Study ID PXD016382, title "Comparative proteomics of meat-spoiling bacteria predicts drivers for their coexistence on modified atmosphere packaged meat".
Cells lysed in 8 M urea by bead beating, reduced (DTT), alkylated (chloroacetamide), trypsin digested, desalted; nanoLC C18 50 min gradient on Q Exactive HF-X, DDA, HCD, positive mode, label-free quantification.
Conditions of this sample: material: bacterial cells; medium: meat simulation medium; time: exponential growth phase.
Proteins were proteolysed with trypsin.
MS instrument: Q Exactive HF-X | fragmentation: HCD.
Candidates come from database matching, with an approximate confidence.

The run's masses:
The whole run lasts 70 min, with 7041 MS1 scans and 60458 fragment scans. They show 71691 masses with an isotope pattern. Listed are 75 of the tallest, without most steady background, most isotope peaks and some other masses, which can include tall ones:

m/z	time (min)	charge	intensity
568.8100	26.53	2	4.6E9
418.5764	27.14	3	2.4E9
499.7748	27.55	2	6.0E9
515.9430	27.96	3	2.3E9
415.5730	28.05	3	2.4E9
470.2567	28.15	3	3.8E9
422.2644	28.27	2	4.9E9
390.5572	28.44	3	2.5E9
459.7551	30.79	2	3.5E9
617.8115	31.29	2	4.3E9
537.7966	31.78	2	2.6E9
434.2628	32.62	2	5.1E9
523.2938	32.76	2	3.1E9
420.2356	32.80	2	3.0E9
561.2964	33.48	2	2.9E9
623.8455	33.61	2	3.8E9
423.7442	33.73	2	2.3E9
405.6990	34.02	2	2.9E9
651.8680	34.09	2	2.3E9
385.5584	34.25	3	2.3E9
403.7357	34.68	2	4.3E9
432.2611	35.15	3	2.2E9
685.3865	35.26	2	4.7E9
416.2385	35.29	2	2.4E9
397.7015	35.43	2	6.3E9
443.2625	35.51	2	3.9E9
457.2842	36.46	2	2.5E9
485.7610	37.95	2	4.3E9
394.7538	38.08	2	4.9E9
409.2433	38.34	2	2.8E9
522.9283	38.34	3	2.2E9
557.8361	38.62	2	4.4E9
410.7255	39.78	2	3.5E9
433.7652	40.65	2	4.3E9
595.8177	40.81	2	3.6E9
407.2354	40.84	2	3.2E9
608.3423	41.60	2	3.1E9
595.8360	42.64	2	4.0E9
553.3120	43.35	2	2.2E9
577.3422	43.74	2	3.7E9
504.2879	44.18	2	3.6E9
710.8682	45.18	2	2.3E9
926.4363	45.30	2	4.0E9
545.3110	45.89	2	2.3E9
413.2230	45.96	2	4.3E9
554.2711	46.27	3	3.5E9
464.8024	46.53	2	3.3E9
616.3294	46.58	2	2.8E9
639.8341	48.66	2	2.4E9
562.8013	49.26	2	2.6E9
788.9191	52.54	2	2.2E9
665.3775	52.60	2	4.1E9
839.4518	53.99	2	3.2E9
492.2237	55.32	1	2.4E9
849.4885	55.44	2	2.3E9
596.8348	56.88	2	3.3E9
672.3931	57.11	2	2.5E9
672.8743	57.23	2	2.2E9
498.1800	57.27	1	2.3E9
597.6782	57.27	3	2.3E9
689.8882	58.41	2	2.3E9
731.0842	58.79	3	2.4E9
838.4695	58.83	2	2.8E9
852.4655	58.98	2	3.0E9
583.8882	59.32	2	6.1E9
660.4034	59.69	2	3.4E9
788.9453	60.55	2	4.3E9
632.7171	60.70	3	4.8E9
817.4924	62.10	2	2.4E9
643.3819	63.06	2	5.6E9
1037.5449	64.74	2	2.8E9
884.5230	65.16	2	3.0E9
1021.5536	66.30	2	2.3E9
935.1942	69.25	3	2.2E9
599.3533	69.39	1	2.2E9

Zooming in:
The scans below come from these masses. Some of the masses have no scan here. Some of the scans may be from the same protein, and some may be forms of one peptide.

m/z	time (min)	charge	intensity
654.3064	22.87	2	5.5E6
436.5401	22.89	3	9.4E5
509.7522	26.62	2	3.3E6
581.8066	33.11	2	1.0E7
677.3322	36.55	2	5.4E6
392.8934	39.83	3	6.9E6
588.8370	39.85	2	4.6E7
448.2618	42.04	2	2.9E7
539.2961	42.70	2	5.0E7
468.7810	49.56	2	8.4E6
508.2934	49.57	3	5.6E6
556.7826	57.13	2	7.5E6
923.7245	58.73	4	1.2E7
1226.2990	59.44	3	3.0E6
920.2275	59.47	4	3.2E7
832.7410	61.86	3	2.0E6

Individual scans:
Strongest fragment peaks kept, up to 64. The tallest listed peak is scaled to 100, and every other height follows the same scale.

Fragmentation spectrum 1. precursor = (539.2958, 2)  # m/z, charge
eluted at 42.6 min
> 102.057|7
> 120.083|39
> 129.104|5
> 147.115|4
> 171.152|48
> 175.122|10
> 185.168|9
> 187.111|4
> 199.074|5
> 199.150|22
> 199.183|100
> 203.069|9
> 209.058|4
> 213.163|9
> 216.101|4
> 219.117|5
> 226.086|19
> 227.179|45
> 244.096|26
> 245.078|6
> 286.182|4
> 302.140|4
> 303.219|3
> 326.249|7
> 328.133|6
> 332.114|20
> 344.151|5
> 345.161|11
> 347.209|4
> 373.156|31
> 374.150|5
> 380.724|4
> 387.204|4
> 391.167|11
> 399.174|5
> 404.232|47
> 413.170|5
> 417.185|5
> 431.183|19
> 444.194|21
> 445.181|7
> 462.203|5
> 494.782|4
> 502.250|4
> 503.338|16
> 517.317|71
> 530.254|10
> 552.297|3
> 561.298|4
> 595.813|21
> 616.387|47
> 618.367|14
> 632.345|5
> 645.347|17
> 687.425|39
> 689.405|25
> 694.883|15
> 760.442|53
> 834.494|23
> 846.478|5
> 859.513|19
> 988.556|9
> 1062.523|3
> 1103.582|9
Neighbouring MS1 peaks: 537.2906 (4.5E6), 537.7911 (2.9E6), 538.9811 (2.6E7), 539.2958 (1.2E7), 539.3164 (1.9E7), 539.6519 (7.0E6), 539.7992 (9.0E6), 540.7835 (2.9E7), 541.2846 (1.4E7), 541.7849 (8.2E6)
Peak annotations:
* 102.057 = a1
* 120.083 = immonium F
* 175.122 = y1
* 216.101 = a2
* 226.086 = b2-H2O
* 244.096 = b2
* 347.209 = y3
* 373.156 = b3-H2O
* 387.204 = y4-NH3
* 391.167 = b3
* 404.232 = y4
* 444.194 = b4-H2O
* 445.181 = b4-NH3
* 462.203 = b4
* 517.317 = y5
* 616.387 = y6
* 687.425 = y7
* 834.494 = y8
Hits:
1. ENFAVIGTAR [high, 99%]
From: Glucose-6-phosphate 1-dehydrogenase (zwf, A0A1D2LZM3)
Probable co-eluting peptide: IIVVSDEVAADTVRK (3+), giving y1 147.115, b2 227.179, y2 303.219, b3 326.249, y4 503.338, y5 618.367, y6 689.405, y7 760.442, y8 859.513, y9 988.556, y10 1103.582

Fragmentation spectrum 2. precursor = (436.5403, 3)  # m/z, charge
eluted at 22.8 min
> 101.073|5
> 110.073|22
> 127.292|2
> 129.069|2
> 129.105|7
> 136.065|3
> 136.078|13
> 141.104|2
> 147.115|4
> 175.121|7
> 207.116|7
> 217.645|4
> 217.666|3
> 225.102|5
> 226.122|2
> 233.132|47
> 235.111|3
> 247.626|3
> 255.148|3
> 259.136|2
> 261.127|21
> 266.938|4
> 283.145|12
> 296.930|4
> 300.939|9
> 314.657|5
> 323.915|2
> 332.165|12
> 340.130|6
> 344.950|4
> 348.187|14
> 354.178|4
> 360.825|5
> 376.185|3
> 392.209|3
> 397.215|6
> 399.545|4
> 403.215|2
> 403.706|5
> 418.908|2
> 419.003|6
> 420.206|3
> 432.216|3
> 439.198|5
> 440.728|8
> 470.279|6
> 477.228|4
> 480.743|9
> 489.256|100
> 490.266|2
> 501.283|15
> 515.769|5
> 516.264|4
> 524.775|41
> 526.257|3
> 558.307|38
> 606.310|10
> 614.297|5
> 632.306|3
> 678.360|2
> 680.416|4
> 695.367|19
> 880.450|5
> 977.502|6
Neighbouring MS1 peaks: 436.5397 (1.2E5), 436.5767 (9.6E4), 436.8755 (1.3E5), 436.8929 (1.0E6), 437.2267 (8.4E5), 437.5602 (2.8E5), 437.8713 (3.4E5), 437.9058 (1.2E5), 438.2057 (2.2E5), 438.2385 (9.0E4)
Peak annotations:
* 101.073 = immonium Q
* 110.073 = immonium H
* 129.105 = y1-H2O
* 136.078 = immonium Y
* 147.115 = y1
* 225.102 = b2
* 340.130 = b3
* 397.215 = y3
* 439.198 = b4
* 526.257 = y4
Hits:
1. SHDVTNQESYK [fairly high, 90%]
From: Glucose-6-phosphate 1-dehydrogenase (zwf, A0A1D2LZM3)

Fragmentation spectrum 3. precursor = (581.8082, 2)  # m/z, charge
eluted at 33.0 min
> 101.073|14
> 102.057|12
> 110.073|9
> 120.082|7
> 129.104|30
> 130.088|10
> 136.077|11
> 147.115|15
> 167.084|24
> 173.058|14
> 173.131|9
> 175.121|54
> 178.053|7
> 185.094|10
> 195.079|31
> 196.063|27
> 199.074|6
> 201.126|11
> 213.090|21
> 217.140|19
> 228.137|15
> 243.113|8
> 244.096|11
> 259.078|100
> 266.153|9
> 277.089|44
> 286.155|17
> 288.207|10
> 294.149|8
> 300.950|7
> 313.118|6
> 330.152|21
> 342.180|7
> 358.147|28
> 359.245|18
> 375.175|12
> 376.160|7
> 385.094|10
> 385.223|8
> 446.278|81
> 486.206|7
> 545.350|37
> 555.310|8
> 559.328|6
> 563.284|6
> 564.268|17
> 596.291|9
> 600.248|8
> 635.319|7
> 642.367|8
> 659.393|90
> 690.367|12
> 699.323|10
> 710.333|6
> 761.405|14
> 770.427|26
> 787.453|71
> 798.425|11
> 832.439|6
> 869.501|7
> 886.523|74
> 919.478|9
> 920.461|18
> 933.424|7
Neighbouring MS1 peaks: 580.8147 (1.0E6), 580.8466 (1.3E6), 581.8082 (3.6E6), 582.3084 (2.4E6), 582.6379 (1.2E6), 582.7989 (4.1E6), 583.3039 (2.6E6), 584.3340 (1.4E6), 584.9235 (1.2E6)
Peak annotations:
* 101.073 = immonium Q
* 102.057 = a1
* 175.121 = y1
* 213.090 = b2-CH4SO
* 228.137 = internal VQ
* 243.113 = internal QN
* 259.078 = b2-H2O
* 277.089 = b2
* 288.207 = y2
* 342.180 = internal VQN
* 358.147 = b3-H2O
* 359.245 = y3
* 375.175 = internal M(ox)VQ
* 376.160 = b3
* 385.223 = y7-H2O 2+
* 446.278 = y4
* 486.206 = b4-H2O
* 545.350 = y5
* 600.248 = b5-H2O
* 642.367 = y6-NH3
* 659.393 = y6
* 699.323 = b6-H2O
* 770.427 = y7-NH3
* 787.453 = y7
* 869.501 = y8-NH3
* 886.523 = y8
Hits:
1. EM(ox)VQNVSAIR [high, 99%]
From: Glucose-6-phosphate 1-dehydrogenase (zwf, A0A1D2LZM3)

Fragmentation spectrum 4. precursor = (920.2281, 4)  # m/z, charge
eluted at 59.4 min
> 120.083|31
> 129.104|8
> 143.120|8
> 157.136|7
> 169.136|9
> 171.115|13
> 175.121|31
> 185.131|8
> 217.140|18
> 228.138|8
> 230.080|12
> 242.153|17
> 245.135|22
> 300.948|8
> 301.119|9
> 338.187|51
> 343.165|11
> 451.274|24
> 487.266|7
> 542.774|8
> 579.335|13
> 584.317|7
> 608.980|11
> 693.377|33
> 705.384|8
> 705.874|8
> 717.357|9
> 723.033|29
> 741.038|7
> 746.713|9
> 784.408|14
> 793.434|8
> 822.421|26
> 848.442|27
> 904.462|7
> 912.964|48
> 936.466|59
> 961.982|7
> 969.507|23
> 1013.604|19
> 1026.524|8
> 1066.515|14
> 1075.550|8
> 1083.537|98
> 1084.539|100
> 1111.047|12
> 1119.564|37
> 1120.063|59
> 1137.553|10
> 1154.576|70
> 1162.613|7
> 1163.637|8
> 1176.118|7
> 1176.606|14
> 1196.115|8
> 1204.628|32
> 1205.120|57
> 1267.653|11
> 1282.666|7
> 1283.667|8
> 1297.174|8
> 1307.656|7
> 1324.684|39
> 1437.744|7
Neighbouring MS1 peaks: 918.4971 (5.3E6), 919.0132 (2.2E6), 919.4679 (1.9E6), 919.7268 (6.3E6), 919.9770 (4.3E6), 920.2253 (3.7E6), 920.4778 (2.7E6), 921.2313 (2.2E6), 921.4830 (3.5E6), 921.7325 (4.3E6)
Peak annotations:
* 120.083 = immonium F
* 143.120 = internal LG-CO
* 157.136 = internal AL-CO
* 171.115 = internal LG
* 175.121 = y1
* 185.131 = internal AL
* 217.140 = a2
* 228.138 = internal NL
* 230.080 = internal ND
* 242.153 = internal QI
* 245.135 = b2
* 301.119 = internal NDA
* 338.187 = y2
* 343.165 = internal LND
* 451.274 = y3
* 487.266 = b4
* 579.335 = y4
* 584.317 = b10 2+
* 608.980 = b16 3+
* 693.377 = y5
* 723.033 = b19 3+
* 746.713 = b20 3+
* 784.408 = b14 2+
* 822.421 = y6
* 848.442 = b15 2+
* 912.964 = b16 2+
* 936.466 = y7
* 969.507 = b17 2+
* 1026.524 = b18 2+
* 1066.515 = y8-NH3
* 1075.550 = b29 3+
* 1083.537 = y8
* 1084.539 = y8 13C
* 1111.047 = b20-NH3 2+
* 1119.564 = b20 2+
* 1120.063 = b20 2+ 13C
* 1137.553 = y9-NH3
* 1154.576 = y9
* 1267.653 = y10
* 1307.656 = y11-NH3
* 1324.684 = y11
Hits:
1. LMIEKPFGHNLESAQELNDALGLAFNENQIYR at M+3 [low, 60%]
2. LMIEKPFGHNLESAQELN(deam)DALGLAFNENQIYR at M+2 [low, 40%]
A deamidated peptide is hard to tell from a heavier isotope of the unmodified one.
From: Glucose-6-phosphate 1-dehydrogenase (zwf, A0A1D2LZM3)

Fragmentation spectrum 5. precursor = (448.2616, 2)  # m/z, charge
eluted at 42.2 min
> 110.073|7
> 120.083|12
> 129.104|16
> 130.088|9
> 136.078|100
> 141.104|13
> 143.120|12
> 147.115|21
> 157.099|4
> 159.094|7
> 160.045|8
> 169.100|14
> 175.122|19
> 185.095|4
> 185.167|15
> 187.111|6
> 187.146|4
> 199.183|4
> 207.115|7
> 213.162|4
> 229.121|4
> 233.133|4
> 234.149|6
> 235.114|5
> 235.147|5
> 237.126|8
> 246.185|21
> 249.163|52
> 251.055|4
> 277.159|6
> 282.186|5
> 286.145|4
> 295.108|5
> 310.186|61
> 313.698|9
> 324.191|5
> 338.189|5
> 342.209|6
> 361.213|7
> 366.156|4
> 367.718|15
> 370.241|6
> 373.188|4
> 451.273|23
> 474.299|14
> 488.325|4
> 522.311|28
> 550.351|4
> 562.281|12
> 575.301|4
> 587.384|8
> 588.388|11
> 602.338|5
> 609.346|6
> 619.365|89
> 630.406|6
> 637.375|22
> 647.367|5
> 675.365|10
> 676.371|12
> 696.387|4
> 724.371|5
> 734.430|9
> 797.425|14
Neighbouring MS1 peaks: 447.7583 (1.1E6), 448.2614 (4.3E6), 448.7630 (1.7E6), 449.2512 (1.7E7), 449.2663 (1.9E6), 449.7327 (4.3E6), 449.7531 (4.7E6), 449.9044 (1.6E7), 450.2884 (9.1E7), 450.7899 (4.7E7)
Peak annotations:
* 136.078 = immonium Y
* 141.104 = internal PA-CO
* 169.100 = internal PA
* 175.122 = y1
* 249.163 = a2
* 277.159 = b2
* 282.186 = internal PAI
* 310.186 = y5 2+
* 338.189 = y2
* 451.273 = y3
* 522.311 = y4
* 602.338 = y5-NH3
* 619.365 = y5
Hits:
1. LYPAIYR [fairly high, 90%]
From: Glucose-6-phosphate 1-dehydrogenase (zwf, A0A1D2LZM3)

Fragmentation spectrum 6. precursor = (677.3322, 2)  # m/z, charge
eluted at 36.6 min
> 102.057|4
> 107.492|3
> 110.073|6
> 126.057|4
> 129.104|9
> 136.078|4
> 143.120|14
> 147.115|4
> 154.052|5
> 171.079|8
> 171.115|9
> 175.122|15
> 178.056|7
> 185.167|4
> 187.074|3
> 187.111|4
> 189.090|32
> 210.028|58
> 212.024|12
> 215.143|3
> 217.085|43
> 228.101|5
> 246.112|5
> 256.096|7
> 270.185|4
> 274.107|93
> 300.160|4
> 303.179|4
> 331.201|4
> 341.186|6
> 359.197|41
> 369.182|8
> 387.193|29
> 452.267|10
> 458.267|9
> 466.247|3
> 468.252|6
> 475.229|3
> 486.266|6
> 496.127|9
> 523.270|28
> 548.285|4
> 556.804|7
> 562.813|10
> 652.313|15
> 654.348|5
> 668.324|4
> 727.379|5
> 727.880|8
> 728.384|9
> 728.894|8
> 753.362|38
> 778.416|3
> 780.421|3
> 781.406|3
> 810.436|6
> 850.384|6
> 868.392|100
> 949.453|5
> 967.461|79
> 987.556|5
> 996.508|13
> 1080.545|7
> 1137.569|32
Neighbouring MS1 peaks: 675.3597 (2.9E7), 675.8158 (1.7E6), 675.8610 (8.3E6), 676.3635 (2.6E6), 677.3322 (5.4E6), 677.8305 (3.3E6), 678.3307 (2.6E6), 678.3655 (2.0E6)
Peak annotations:
* 102.057 = immonium E
* 136.078 = immonium Y
* 143.120 = internal GL-CO
* 171.115 = internal GL
* 175.122 = y1
* 187.074 = internal EG
* 189.090 = a2
* 217.085 = b2
* 246.112 = a3
* 256.096 = b3-H2O
* 270.185 = internal GLV
* 274.107 = b3
* 300.160 = internal EGL
* 303.179 = y2
* 359.197 = a4
* 369.182 = b4-H2O
* 387.193 = b4
* 458.267 = a5
* 466.247 = y3
* 468.252 = b5-H2O
* 475.229 = y8-H2O 2+
* 486.266 = b5
* 523.270 = y4
* 652.313 = y5
* 668.324 = p-H2O 2+
* 753.362 = y6
* 850.384 = y7-H2O
* 868.392 = y7
* 949.453 = y8-H2O
* 967.461 = y8
* 1080.545 = y9
* 1137.569 = y10
Hits:
1. SEGLVDTEGYQR [fairly high, 90%]
From: Glucose-6-phosphate 1-dehydrogenase (zwf, A0A1D2LZM3)

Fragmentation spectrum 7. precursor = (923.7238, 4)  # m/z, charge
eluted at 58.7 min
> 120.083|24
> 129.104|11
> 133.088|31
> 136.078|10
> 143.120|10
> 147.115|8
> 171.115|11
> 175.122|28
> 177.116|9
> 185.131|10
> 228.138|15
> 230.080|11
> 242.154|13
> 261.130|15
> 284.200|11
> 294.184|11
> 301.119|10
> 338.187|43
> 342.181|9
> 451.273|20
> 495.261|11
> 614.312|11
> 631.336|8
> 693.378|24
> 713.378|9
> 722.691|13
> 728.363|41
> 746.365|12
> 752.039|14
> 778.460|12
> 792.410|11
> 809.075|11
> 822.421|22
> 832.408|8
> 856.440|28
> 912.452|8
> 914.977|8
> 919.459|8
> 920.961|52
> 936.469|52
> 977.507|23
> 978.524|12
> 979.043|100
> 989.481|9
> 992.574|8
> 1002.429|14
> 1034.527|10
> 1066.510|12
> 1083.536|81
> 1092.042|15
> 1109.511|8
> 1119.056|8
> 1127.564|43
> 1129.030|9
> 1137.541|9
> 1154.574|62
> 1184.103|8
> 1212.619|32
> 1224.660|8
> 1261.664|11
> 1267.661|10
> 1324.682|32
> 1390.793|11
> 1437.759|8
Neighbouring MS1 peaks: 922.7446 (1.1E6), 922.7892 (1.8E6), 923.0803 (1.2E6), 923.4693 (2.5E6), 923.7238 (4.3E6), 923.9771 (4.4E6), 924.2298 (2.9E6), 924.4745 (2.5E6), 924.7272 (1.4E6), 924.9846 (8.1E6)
Peak annotations:
* 120.083 = immonium F
* 136.078 = immonium Y
* 143.120 = internal LG-CO
* 171.115 = internal LG
* 175.122 = y1
* 185.131 = internal AL
* 228.138 = internal NL
* 230.080 = internal ND
* 242.154 = internal QI
* 261.130 = b2
* 284.200 = internal LGL
* 301.119 = internal NDA
* 338.187 = y2
* 451.273 = y3
* 614.312 = b16 3+
* 693.378 = y5
* 713.378 = b12 2+
* 728.363 = b19 3+
* 752.039 = b20 3+
* 792.410 = b14 2+
* 822.421 = y6
* 856.440 = b15 2+
* 912.452 = b16-NH3 2+
* 920.961 = b16 2+
* 936.469 = y7
* 977.507 = b17 2+
* 1034.527 = b18 2+
* 1066.510 = y8-NH3
* 1083.536 = y8
* 1092.042 = b19 2+
* 1119.056 = b20-NH3 2+
* 1127.564 = b20 2+
* 1137.541 = y9-NH3
* 1154.574 = y9
* 1184.103 = b21 2+
* 1212.619 = b22 2+
* 1267.661 = y10
* 1324.682 = y11
* 1437.759 = y12
Hits:
1. LM(ox)IEKPFGHNLESAQELNDALGLAFNENQIYR at M+1 [high, 99%]
From: Glucose-6-phosphate 1-dehydrogenase (zwf, A0A1D2LZM3)

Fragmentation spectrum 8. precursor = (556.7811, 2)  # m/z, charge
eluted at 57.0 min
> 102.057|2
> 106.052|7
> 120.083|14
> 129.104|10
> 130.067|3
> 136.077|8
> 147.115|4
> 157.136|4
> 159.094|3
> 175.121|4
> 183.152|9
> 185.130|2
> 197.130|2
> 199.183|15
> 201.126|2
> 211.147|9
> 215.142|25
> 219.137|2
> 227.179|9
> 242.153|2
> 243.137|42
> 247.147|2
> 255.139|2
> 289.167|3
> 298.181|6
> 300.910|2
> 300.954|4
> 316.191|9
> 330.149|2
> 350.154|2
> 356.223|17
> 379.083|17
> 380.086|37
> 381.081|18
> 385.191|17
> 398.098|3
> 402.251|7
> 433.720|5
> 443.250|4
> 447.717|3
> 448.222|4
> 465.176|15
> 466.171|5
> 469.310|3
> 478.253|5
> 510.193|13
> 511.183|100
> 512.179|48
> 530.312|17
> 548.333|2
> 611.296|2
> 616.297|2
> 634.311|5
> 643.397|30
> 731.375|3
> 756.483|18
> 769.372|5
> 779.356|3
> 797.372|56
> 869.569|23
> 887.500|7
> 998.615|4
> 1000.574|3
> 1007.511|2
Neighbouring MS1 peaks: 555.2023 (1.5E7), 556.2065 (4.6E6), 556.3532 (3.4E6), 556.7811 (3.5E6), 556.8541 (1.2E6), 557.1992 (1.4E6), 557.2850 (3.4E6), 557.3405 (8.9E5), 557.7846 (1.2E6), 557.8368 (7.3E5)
Peak annotations:
* 106.052 = y1
* 120.083 = immonium F
* 136.077 = immonium Y
* 159.094 = immonium W
* 201.126 = y2-H2O
* 219.137 = y2
* 298.181 = y3-H2O
* 316.191 = y3
* 447.717 = b7 2+
* 448.222 = b4
* 616.297 = b5-H2O
* 634.311 = b5
* 769.372 = a6
* 779.356 = b6-H2O
* 797.372 = b6
* 1007.511 = b8
Hits:
1. DGFKWYPLS [high, 99%]
From: Glucose-6-phosphate 1-dehydrogenase (zwf, A0A1D2LZM3)
Probable co-eluting peptide: LELLLQLNR (2+), giving y1 175.121, b2 243.137, y2 289.167, b3 356.223, y3 402.251, b4 469.310, y4 530.312, y5 643.397, y6 756.483, y7 869.569, y8 998.615

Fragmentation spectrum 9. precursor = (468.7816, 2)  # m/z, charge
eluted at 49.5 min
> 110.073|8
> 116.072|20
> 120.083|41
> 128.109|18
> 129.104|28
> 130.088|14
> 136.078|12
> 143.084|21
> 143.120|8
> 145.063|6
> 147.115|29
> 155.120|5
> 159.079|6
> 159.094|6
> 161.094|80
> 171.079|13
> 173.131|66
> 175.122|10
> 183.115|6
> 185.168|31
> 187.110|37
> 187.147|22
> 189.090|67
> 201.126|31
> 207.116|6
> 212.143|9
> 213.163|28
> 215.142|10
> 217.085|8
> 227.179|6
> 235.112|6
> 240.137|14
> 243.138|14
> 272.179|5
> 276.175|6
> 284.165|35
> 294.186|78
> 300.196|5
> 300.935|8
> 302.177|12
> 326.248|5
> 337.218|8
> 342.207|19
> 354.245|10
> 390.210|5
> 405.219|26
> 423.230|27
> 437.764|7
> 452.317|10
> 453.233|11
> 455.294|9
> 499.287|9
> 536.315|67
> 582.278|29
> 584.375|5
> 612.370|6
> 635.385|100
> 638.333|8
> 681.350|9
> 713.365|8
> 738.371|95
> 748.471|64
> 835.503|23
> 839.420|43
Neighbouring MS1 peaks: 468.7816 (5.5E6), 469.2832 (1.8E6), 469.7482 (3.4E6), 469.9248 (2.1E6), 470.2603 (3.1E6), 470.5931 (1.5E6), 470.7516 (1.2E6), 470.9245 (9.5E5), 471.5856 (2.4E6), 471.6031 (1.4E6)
Peak annotations:
* 120.083 = immonium F
* 129.104 = y1-H2O
* 130.088 = y1-NH3
* 147.115 = y1
* 161.094 = a2
* 171.079 = b2-H2O
* 173.131 = internal SI-CO
* 183.115 = internal SI-H2O
* 185.168 = internal IV-CO
* 189.090 = b2
* 201.126 = internal SI
* 213.163 = internal IV
* 215.142 = internal IE-CO
* 243.138 = internal IE
* 276.175 = y2-H2O
* 284.165 = b3-H2O
* 294.186 = y2
* 300.196 = internal SIV
* 302.177 = b3
* 326.248 = internal IVI
* 342.207 = internal VIE
* 390.210 = internal IEF
* 405.219 = y3-H2O
* 423.230 = y3
* 455.294 = internal IVIE
* 536.315 = y4
* 635.385 = y5
* 748.471 = y6
* 835.503 = y7
Hits:
1. TSIVIEFK [high, 99%]
From: Glucose-6-phosphate 1-dehydrogenase (zwf, A0A1D2LZM3)

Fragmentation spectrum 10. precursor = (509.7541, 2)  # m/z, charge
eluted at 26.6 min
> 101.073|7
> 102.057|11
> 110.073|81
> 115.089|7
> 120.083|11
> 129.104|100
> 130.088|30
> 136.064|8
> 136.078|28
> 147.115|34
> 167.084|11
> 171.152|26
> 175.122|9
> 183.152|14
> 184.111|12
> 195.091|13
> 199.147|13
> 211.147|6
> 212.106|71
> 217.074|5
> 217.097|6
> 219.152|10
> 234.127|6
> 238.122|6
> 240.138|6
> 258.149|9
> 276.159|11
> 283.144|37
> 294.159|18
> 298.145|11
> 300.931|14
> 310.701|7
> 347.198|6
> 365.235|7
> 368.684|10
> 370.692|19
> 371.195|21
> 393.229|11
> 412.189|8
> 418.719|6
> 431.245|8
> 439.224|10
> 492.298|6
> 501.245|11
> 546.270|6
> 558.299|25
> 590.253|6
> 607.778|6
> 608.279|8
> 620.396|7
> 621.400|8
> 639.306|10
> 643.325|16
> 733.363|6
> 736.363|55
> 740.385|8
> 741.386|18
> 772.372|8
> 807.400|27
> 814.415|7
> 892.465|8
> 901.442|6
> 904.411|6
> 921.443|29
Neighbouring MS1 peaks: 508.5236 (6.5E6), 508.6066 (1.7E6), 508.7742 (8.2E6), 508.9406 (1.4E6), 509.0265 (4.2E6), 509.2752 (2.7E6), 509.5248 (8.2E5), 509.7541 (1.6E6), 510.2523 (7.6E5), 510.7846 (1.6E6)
Peak annotations:
* 102.057 = immonium E
* 129.104 = y1-H2O
* 130.088 = y1-NH3
* 136.078 = immonium Y
* 147.115 = y1
* 184.111 = a2
* 212.106 = b2
* 258.149 = y2-H2O
* 276.159 = y2
* 283.144 = b3
* 298.145 = internal APE
* 368.684 = y6 2+
* 412.189 = internal NAPE
* 439.224 = y3
* 590.253 = internal PEAYE
* 639.306 = y5
* 736.363 = y6
* 807.400 = y7
* 904.411 = y8-NH3
* 921.443 = y8
Hits:
1. PNAPEAYEK [high, 99%]
From: Glucose-6-phosphate 1-dehydrogenase (zwf, A0A1D2LZM3)

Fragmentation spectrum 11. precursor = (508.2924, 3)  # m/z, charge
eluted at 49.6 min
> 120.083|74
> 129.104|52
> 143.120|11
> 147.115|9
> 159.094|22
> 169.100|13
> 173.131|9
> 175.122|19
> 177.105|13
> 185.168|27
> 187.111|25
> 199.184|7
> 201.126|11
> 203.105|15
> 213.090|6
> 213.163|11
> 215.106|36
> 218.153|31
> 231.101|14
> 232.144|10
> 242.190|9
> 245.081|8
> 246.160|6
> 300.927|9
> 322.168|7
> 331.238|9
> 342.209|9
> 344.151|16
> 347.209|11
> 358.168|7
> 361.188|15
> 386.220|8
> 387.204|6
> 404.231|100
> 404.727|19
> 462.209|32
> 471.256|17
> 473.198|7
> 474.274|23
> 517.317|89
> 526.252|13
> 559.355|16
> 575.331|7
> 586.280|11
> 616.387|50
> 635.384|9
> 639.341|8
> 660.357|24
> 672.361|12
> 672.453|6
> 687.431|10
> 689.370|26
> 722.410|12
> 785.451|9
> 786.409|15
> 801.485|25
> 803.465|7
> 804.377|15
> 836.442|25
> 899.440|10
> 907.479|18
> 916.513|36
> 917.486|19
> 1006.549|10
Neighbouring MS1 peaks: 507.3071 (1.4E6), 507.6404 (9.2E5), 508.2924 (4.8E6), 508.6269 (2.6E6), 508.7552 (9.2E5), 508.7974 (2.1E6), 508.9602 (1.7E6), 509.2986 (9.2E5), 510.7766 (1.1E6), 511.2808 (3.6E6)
Relative to scan 1, this peptide measures about 445.28 Da heavier. Recurring here: scan 1's y1, y3, y4, y5, y6 and y7. Shifted by that mass: scan 1's b2 to 689.370 (b6 here), b3 to 836.442 (b7 here), b4 to 907.479 (b8 here).
Peak annotations:
* 120.083 = immonium F
* 175.122 = y1
* 177.105 = a2
* 246.160 = y2
* 347.209 = y3
* 386.220 = y4-H2O
* 387.204 = y4-NH3
* 404.231 = y4
* 517.317 = y5
* 575.331 = b5
* 616.387 = y6
* 687.431 = y7
* 689.370 = b6
* 836.442 = b7
* 907.479 = b8
* 1006.549 = b9
Hits:
1. GFLKENFAVIGTAR [high, 99%]
From: Glucose-6-phosphate 1-dehydrogenase (zwf, A0A1D2LZM3)

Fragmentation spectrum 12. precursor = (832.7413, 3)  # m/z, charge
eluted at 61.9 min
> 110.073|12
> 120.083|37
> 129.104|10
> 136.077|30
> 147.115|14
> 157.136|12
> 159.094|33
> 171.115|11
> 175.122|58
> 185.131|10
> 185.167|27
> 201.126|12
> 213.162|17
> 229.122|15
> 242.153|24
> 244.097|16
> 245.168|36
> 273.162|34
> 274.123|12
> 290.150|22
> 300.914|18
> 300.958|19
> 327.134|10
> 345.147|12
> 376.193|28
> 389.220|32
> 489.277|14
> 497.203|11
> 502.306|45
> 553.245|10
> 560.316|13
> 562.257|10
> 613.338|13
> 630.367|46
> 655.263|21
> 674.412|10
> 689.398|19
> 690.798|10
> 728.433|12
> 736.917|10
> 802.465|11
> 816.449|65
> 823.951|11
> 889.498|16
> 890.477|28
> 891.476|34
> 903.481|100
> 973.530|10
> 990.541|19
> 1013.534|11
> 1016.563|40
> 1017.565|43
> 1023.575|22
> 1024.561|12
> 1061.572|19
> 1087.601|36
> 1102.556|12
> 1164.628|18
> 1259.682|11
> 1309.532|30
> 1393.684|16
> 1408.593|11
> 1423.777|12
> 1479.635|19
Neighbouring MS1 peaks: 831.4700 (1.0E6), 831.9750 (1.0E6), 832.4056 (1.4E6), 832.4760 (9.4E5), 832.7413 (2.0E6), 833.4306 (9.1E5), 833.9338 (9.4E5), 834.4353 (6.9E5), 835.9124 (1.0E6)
Peak annotations:
* 110.073 = immonium H
* 120.083 = immonium F
* 136.077 = immonium Y
* 157.136 = internal AL-CO
* 159.094 = immonium W
* 171.115 = internal VA
* 175.122 = y1
* 185.131 = internal AL
* 185.167 = internal LV-CO
* 201.126 = internal LS
* 213.162 = internal LV
* 229.122 = internal EV
* 242.153 = internal QL
* 244.097 = b3
* 274.123 = internal SW
* 290.150 = y2
* 327.134 = b4-H2O
* 345.147 = b4
* 389.220 = y3
* 502.306 = y4
* 613.338 = y5-NH3
* 630.367 = y5
* 655.263 = b11 2+
* 816.449 = y6
* 903.481 = y7
* 1016.563 = y8
* 1017.565 = y8 13C
* 1087.601 = y9
* 1309.532 = b11
* 1408.593 = b12
* 1479.635 = b13
Hits:
1. GDATYFSHWDEVALSWQLVDR at M+1 [high, 99%]
From: Glucose-6-phosphate 1-dehydrogenase (zwf, A0A1D2LZM3)

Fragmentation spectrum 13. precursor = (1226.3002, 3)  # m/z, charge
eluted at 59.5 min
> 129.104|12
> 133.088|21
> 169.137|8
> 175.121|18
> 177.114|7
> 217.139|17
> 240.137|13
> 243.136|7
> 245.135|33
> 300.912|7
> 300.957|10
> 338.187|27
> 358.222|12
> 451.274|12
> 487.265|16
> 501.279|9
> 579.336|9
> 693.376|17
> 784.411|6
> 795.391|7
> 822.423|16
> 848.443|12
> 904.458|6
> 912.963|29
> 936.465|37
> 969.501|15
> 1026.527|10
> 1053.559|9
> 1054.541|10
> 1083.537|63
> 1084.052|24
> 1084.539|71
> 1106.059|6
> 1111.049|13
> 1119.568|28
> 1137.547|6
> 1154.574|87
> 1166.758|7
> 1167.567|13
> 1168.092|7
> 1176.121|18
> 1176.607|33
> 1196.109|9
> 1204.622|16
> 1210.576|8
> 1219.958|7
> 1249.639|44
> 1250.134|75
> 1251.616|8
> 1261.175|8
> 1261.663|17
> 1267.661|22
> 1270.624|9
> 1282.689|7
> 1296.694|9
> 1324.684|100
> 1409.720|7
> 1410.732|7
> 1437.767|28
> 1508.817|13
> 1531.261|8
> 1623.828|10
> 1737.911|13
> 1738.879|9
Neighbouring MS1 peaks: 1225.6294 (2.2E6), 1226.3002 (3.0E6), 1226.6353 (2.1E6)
Peak annotations:
* 175.121 = y1
* 217.139 = a2
* 243.136 = internal IE
* 245.135 = b2
* 338.187 = y2
* 358.222 = b3
* 451.274 = y3
* 487.265 = b4
* 579.336 = y4
* 693.376 = y5
* 784.411 = b14 2+
* 822.423 = y6
* 848.443 = b15 2+
* 904.458 = b16-NH3 2+
* 912.963 = b16 2+
* 936.465 = y7
* 969.501 = b17 2+
* 1026.527 = b18 2+
* 1054.541 = y18 2+
* 1083.537 = y8
* 1084.052 = b19 2+
* 1084.539 = y8 13C
* 1111.049 = b20-NH3 2+
* 1119.568 = b20 2+
* 1137.547 = y9-NH3
* 1154.574 = y9
* 1196.109 = b22-NH3 2+
* 1204.622 = b22 2+
* 1219.958 = p-NH3 3+
* 1249.639 = y10-H2O
* 1267.661 = y10
* 1324.684 = y11
* 1437.767 = y12
* 1508.817 = y13
* 1623.828 = y14
Hits:
1. LMIEKPFGHNLESAQELNDALGLAFNENQIYR at M+2 [high, 98%]
From: Glucose-6-phosphate 1-dehydrogenase (zwf, A0A1D2LZM3)

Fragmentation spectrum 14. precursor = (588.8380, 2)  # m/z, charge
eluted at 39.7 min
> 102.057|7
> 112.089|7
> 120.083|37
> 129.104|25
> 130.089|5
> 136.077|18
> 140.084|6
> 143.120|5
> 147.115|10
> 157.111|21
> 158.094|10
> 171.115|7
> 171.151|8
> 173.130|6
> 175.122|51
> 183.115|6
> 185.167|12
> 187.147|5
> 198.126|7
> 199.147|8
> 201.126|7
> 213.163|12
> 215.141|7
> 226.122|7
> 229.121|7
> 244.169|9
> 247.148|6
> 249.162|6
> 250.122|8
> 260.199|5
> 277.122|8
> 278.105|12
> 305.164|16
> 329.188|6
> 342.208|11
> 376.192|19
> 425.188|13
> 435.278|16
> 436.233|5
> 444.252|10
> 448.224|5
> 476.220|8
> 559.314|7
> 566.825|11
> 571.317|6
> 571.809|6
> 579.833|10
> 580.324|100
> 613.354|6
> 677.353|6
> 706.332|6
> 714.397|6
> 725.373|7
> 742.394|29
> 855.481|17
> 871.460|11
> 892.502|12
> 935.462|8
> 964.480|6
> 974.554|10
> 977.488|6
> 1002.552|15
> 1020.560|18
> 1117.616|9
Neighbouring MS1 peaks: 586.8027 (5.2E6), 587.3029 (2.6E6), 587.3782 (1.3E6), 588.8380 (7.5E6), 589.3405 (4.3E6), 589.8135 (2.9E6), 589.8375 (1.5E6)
Peak annotations:
* 102.057 = immonium E
* 112.089 = immonium R-NH3
* 120.083 = immonium F
* 157.111 = y1-H2O
* 158.094 = y1-NH3
* 175.122 = y1
* 187.147 = internal LT-CO
* 215.141 = internal LT
* 305.164 = y2-NH3
* 329.188 = internal LTN
* 435.278 = y3
* 579.833 = p-H2O 2+
* 580.324 = p-NH3 2+
* 613.354 = b5
* 714.397 = a6
* 725.373 = b6-NH3
* 742.394 = b6
* 855.481 = b7
* 892.502 = y7
* 974.554 = a8
* 1002.552 = b8
* 1020.560 = y8
Hits:
1. RQLTNELFR [high, 99%]
From: Glucose-6-phosphate 1-dehydrogenase (zwf, A0A1D2LZM3)

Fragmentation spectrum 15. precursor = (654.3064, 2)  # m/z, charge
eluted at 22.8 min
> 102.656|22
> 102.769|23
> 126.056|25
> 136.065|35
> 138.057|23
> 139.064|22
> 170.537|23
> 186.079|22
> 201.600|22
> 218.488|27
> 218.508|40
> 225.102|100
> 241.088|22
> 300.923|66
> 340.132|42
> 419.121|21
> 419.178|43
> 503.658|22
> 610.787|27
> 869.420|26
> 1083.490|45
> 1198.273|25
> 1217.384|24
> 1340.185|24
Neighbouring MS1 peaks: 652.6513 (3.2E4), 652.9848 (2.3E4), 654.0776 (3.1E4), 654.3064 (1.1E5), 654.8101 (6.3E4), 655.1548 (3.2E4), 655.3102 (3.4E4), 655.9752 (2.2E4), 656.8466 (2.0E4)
Peak annotations:
* 225.102 = b2
* 340.132 = b3
* 610.787 = y10 2+
* 1083.490 = y9
Hits:
1. SHDVTNQESYK [fairly high, 90%]
From: Glucose-6-phosphate 1-dehydrogenase (zwf, A0A1D2LZM3)

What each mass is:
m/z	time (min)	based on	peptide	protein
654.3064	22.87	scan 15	SHDVTNQESYK	zwf
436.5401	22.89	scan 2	SHDVTNQESYK	zwf
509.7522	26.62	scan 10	PNAPEAYEK	zwf
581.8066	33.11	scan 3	EM(ox)VQNVSAIR	zwf
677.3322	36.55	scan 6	SEGLVDTEGYQR	zwf
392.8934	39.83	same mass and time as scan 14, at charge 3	RQLTNELFR	zwf
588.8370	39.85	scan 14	RQLTNELFR	zwf
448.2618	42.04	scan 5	LYPAIYR	zwf
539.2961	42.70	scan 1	ENFAVIGTAR	zwf
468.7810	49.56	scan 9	TSIVIEFK	zwf
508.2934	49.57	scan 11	GFLKENFAVIGTAR	zwf
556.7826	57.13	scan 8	DGFKWYPLS	zwf
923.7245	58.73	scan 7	LM(ox)IEKPFGHNLESAQELNDALGLAFNENQIYR at M+1	zwf
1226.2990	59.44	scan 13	LMIEKPFGHNLESAQELNDALGLAFNENQIYR at M+2	zwf
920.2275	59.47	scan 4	LMIEKPFGHNLESAQELNDALGLAFNENQIYR at M+3 (uncertain)	zwf
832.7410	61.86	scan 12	GDATYFSHWDEVALSWQLVDR at M+1	zwf

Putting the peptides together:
- Scans 1, 2, 3, 4, 5, 6, 7, 8, 9, 10, 11, 12, 13, 14 and 15: 12 peptides of Glucose-6-phosphate 1-dehydrogenase (zwf, A0A1D2LZM3). These scans cover residues 25-31, 36-58, 85-95, 134-177, 185-194, 349-356, 413-421, 429-449 and 481-489 of its 489 residues.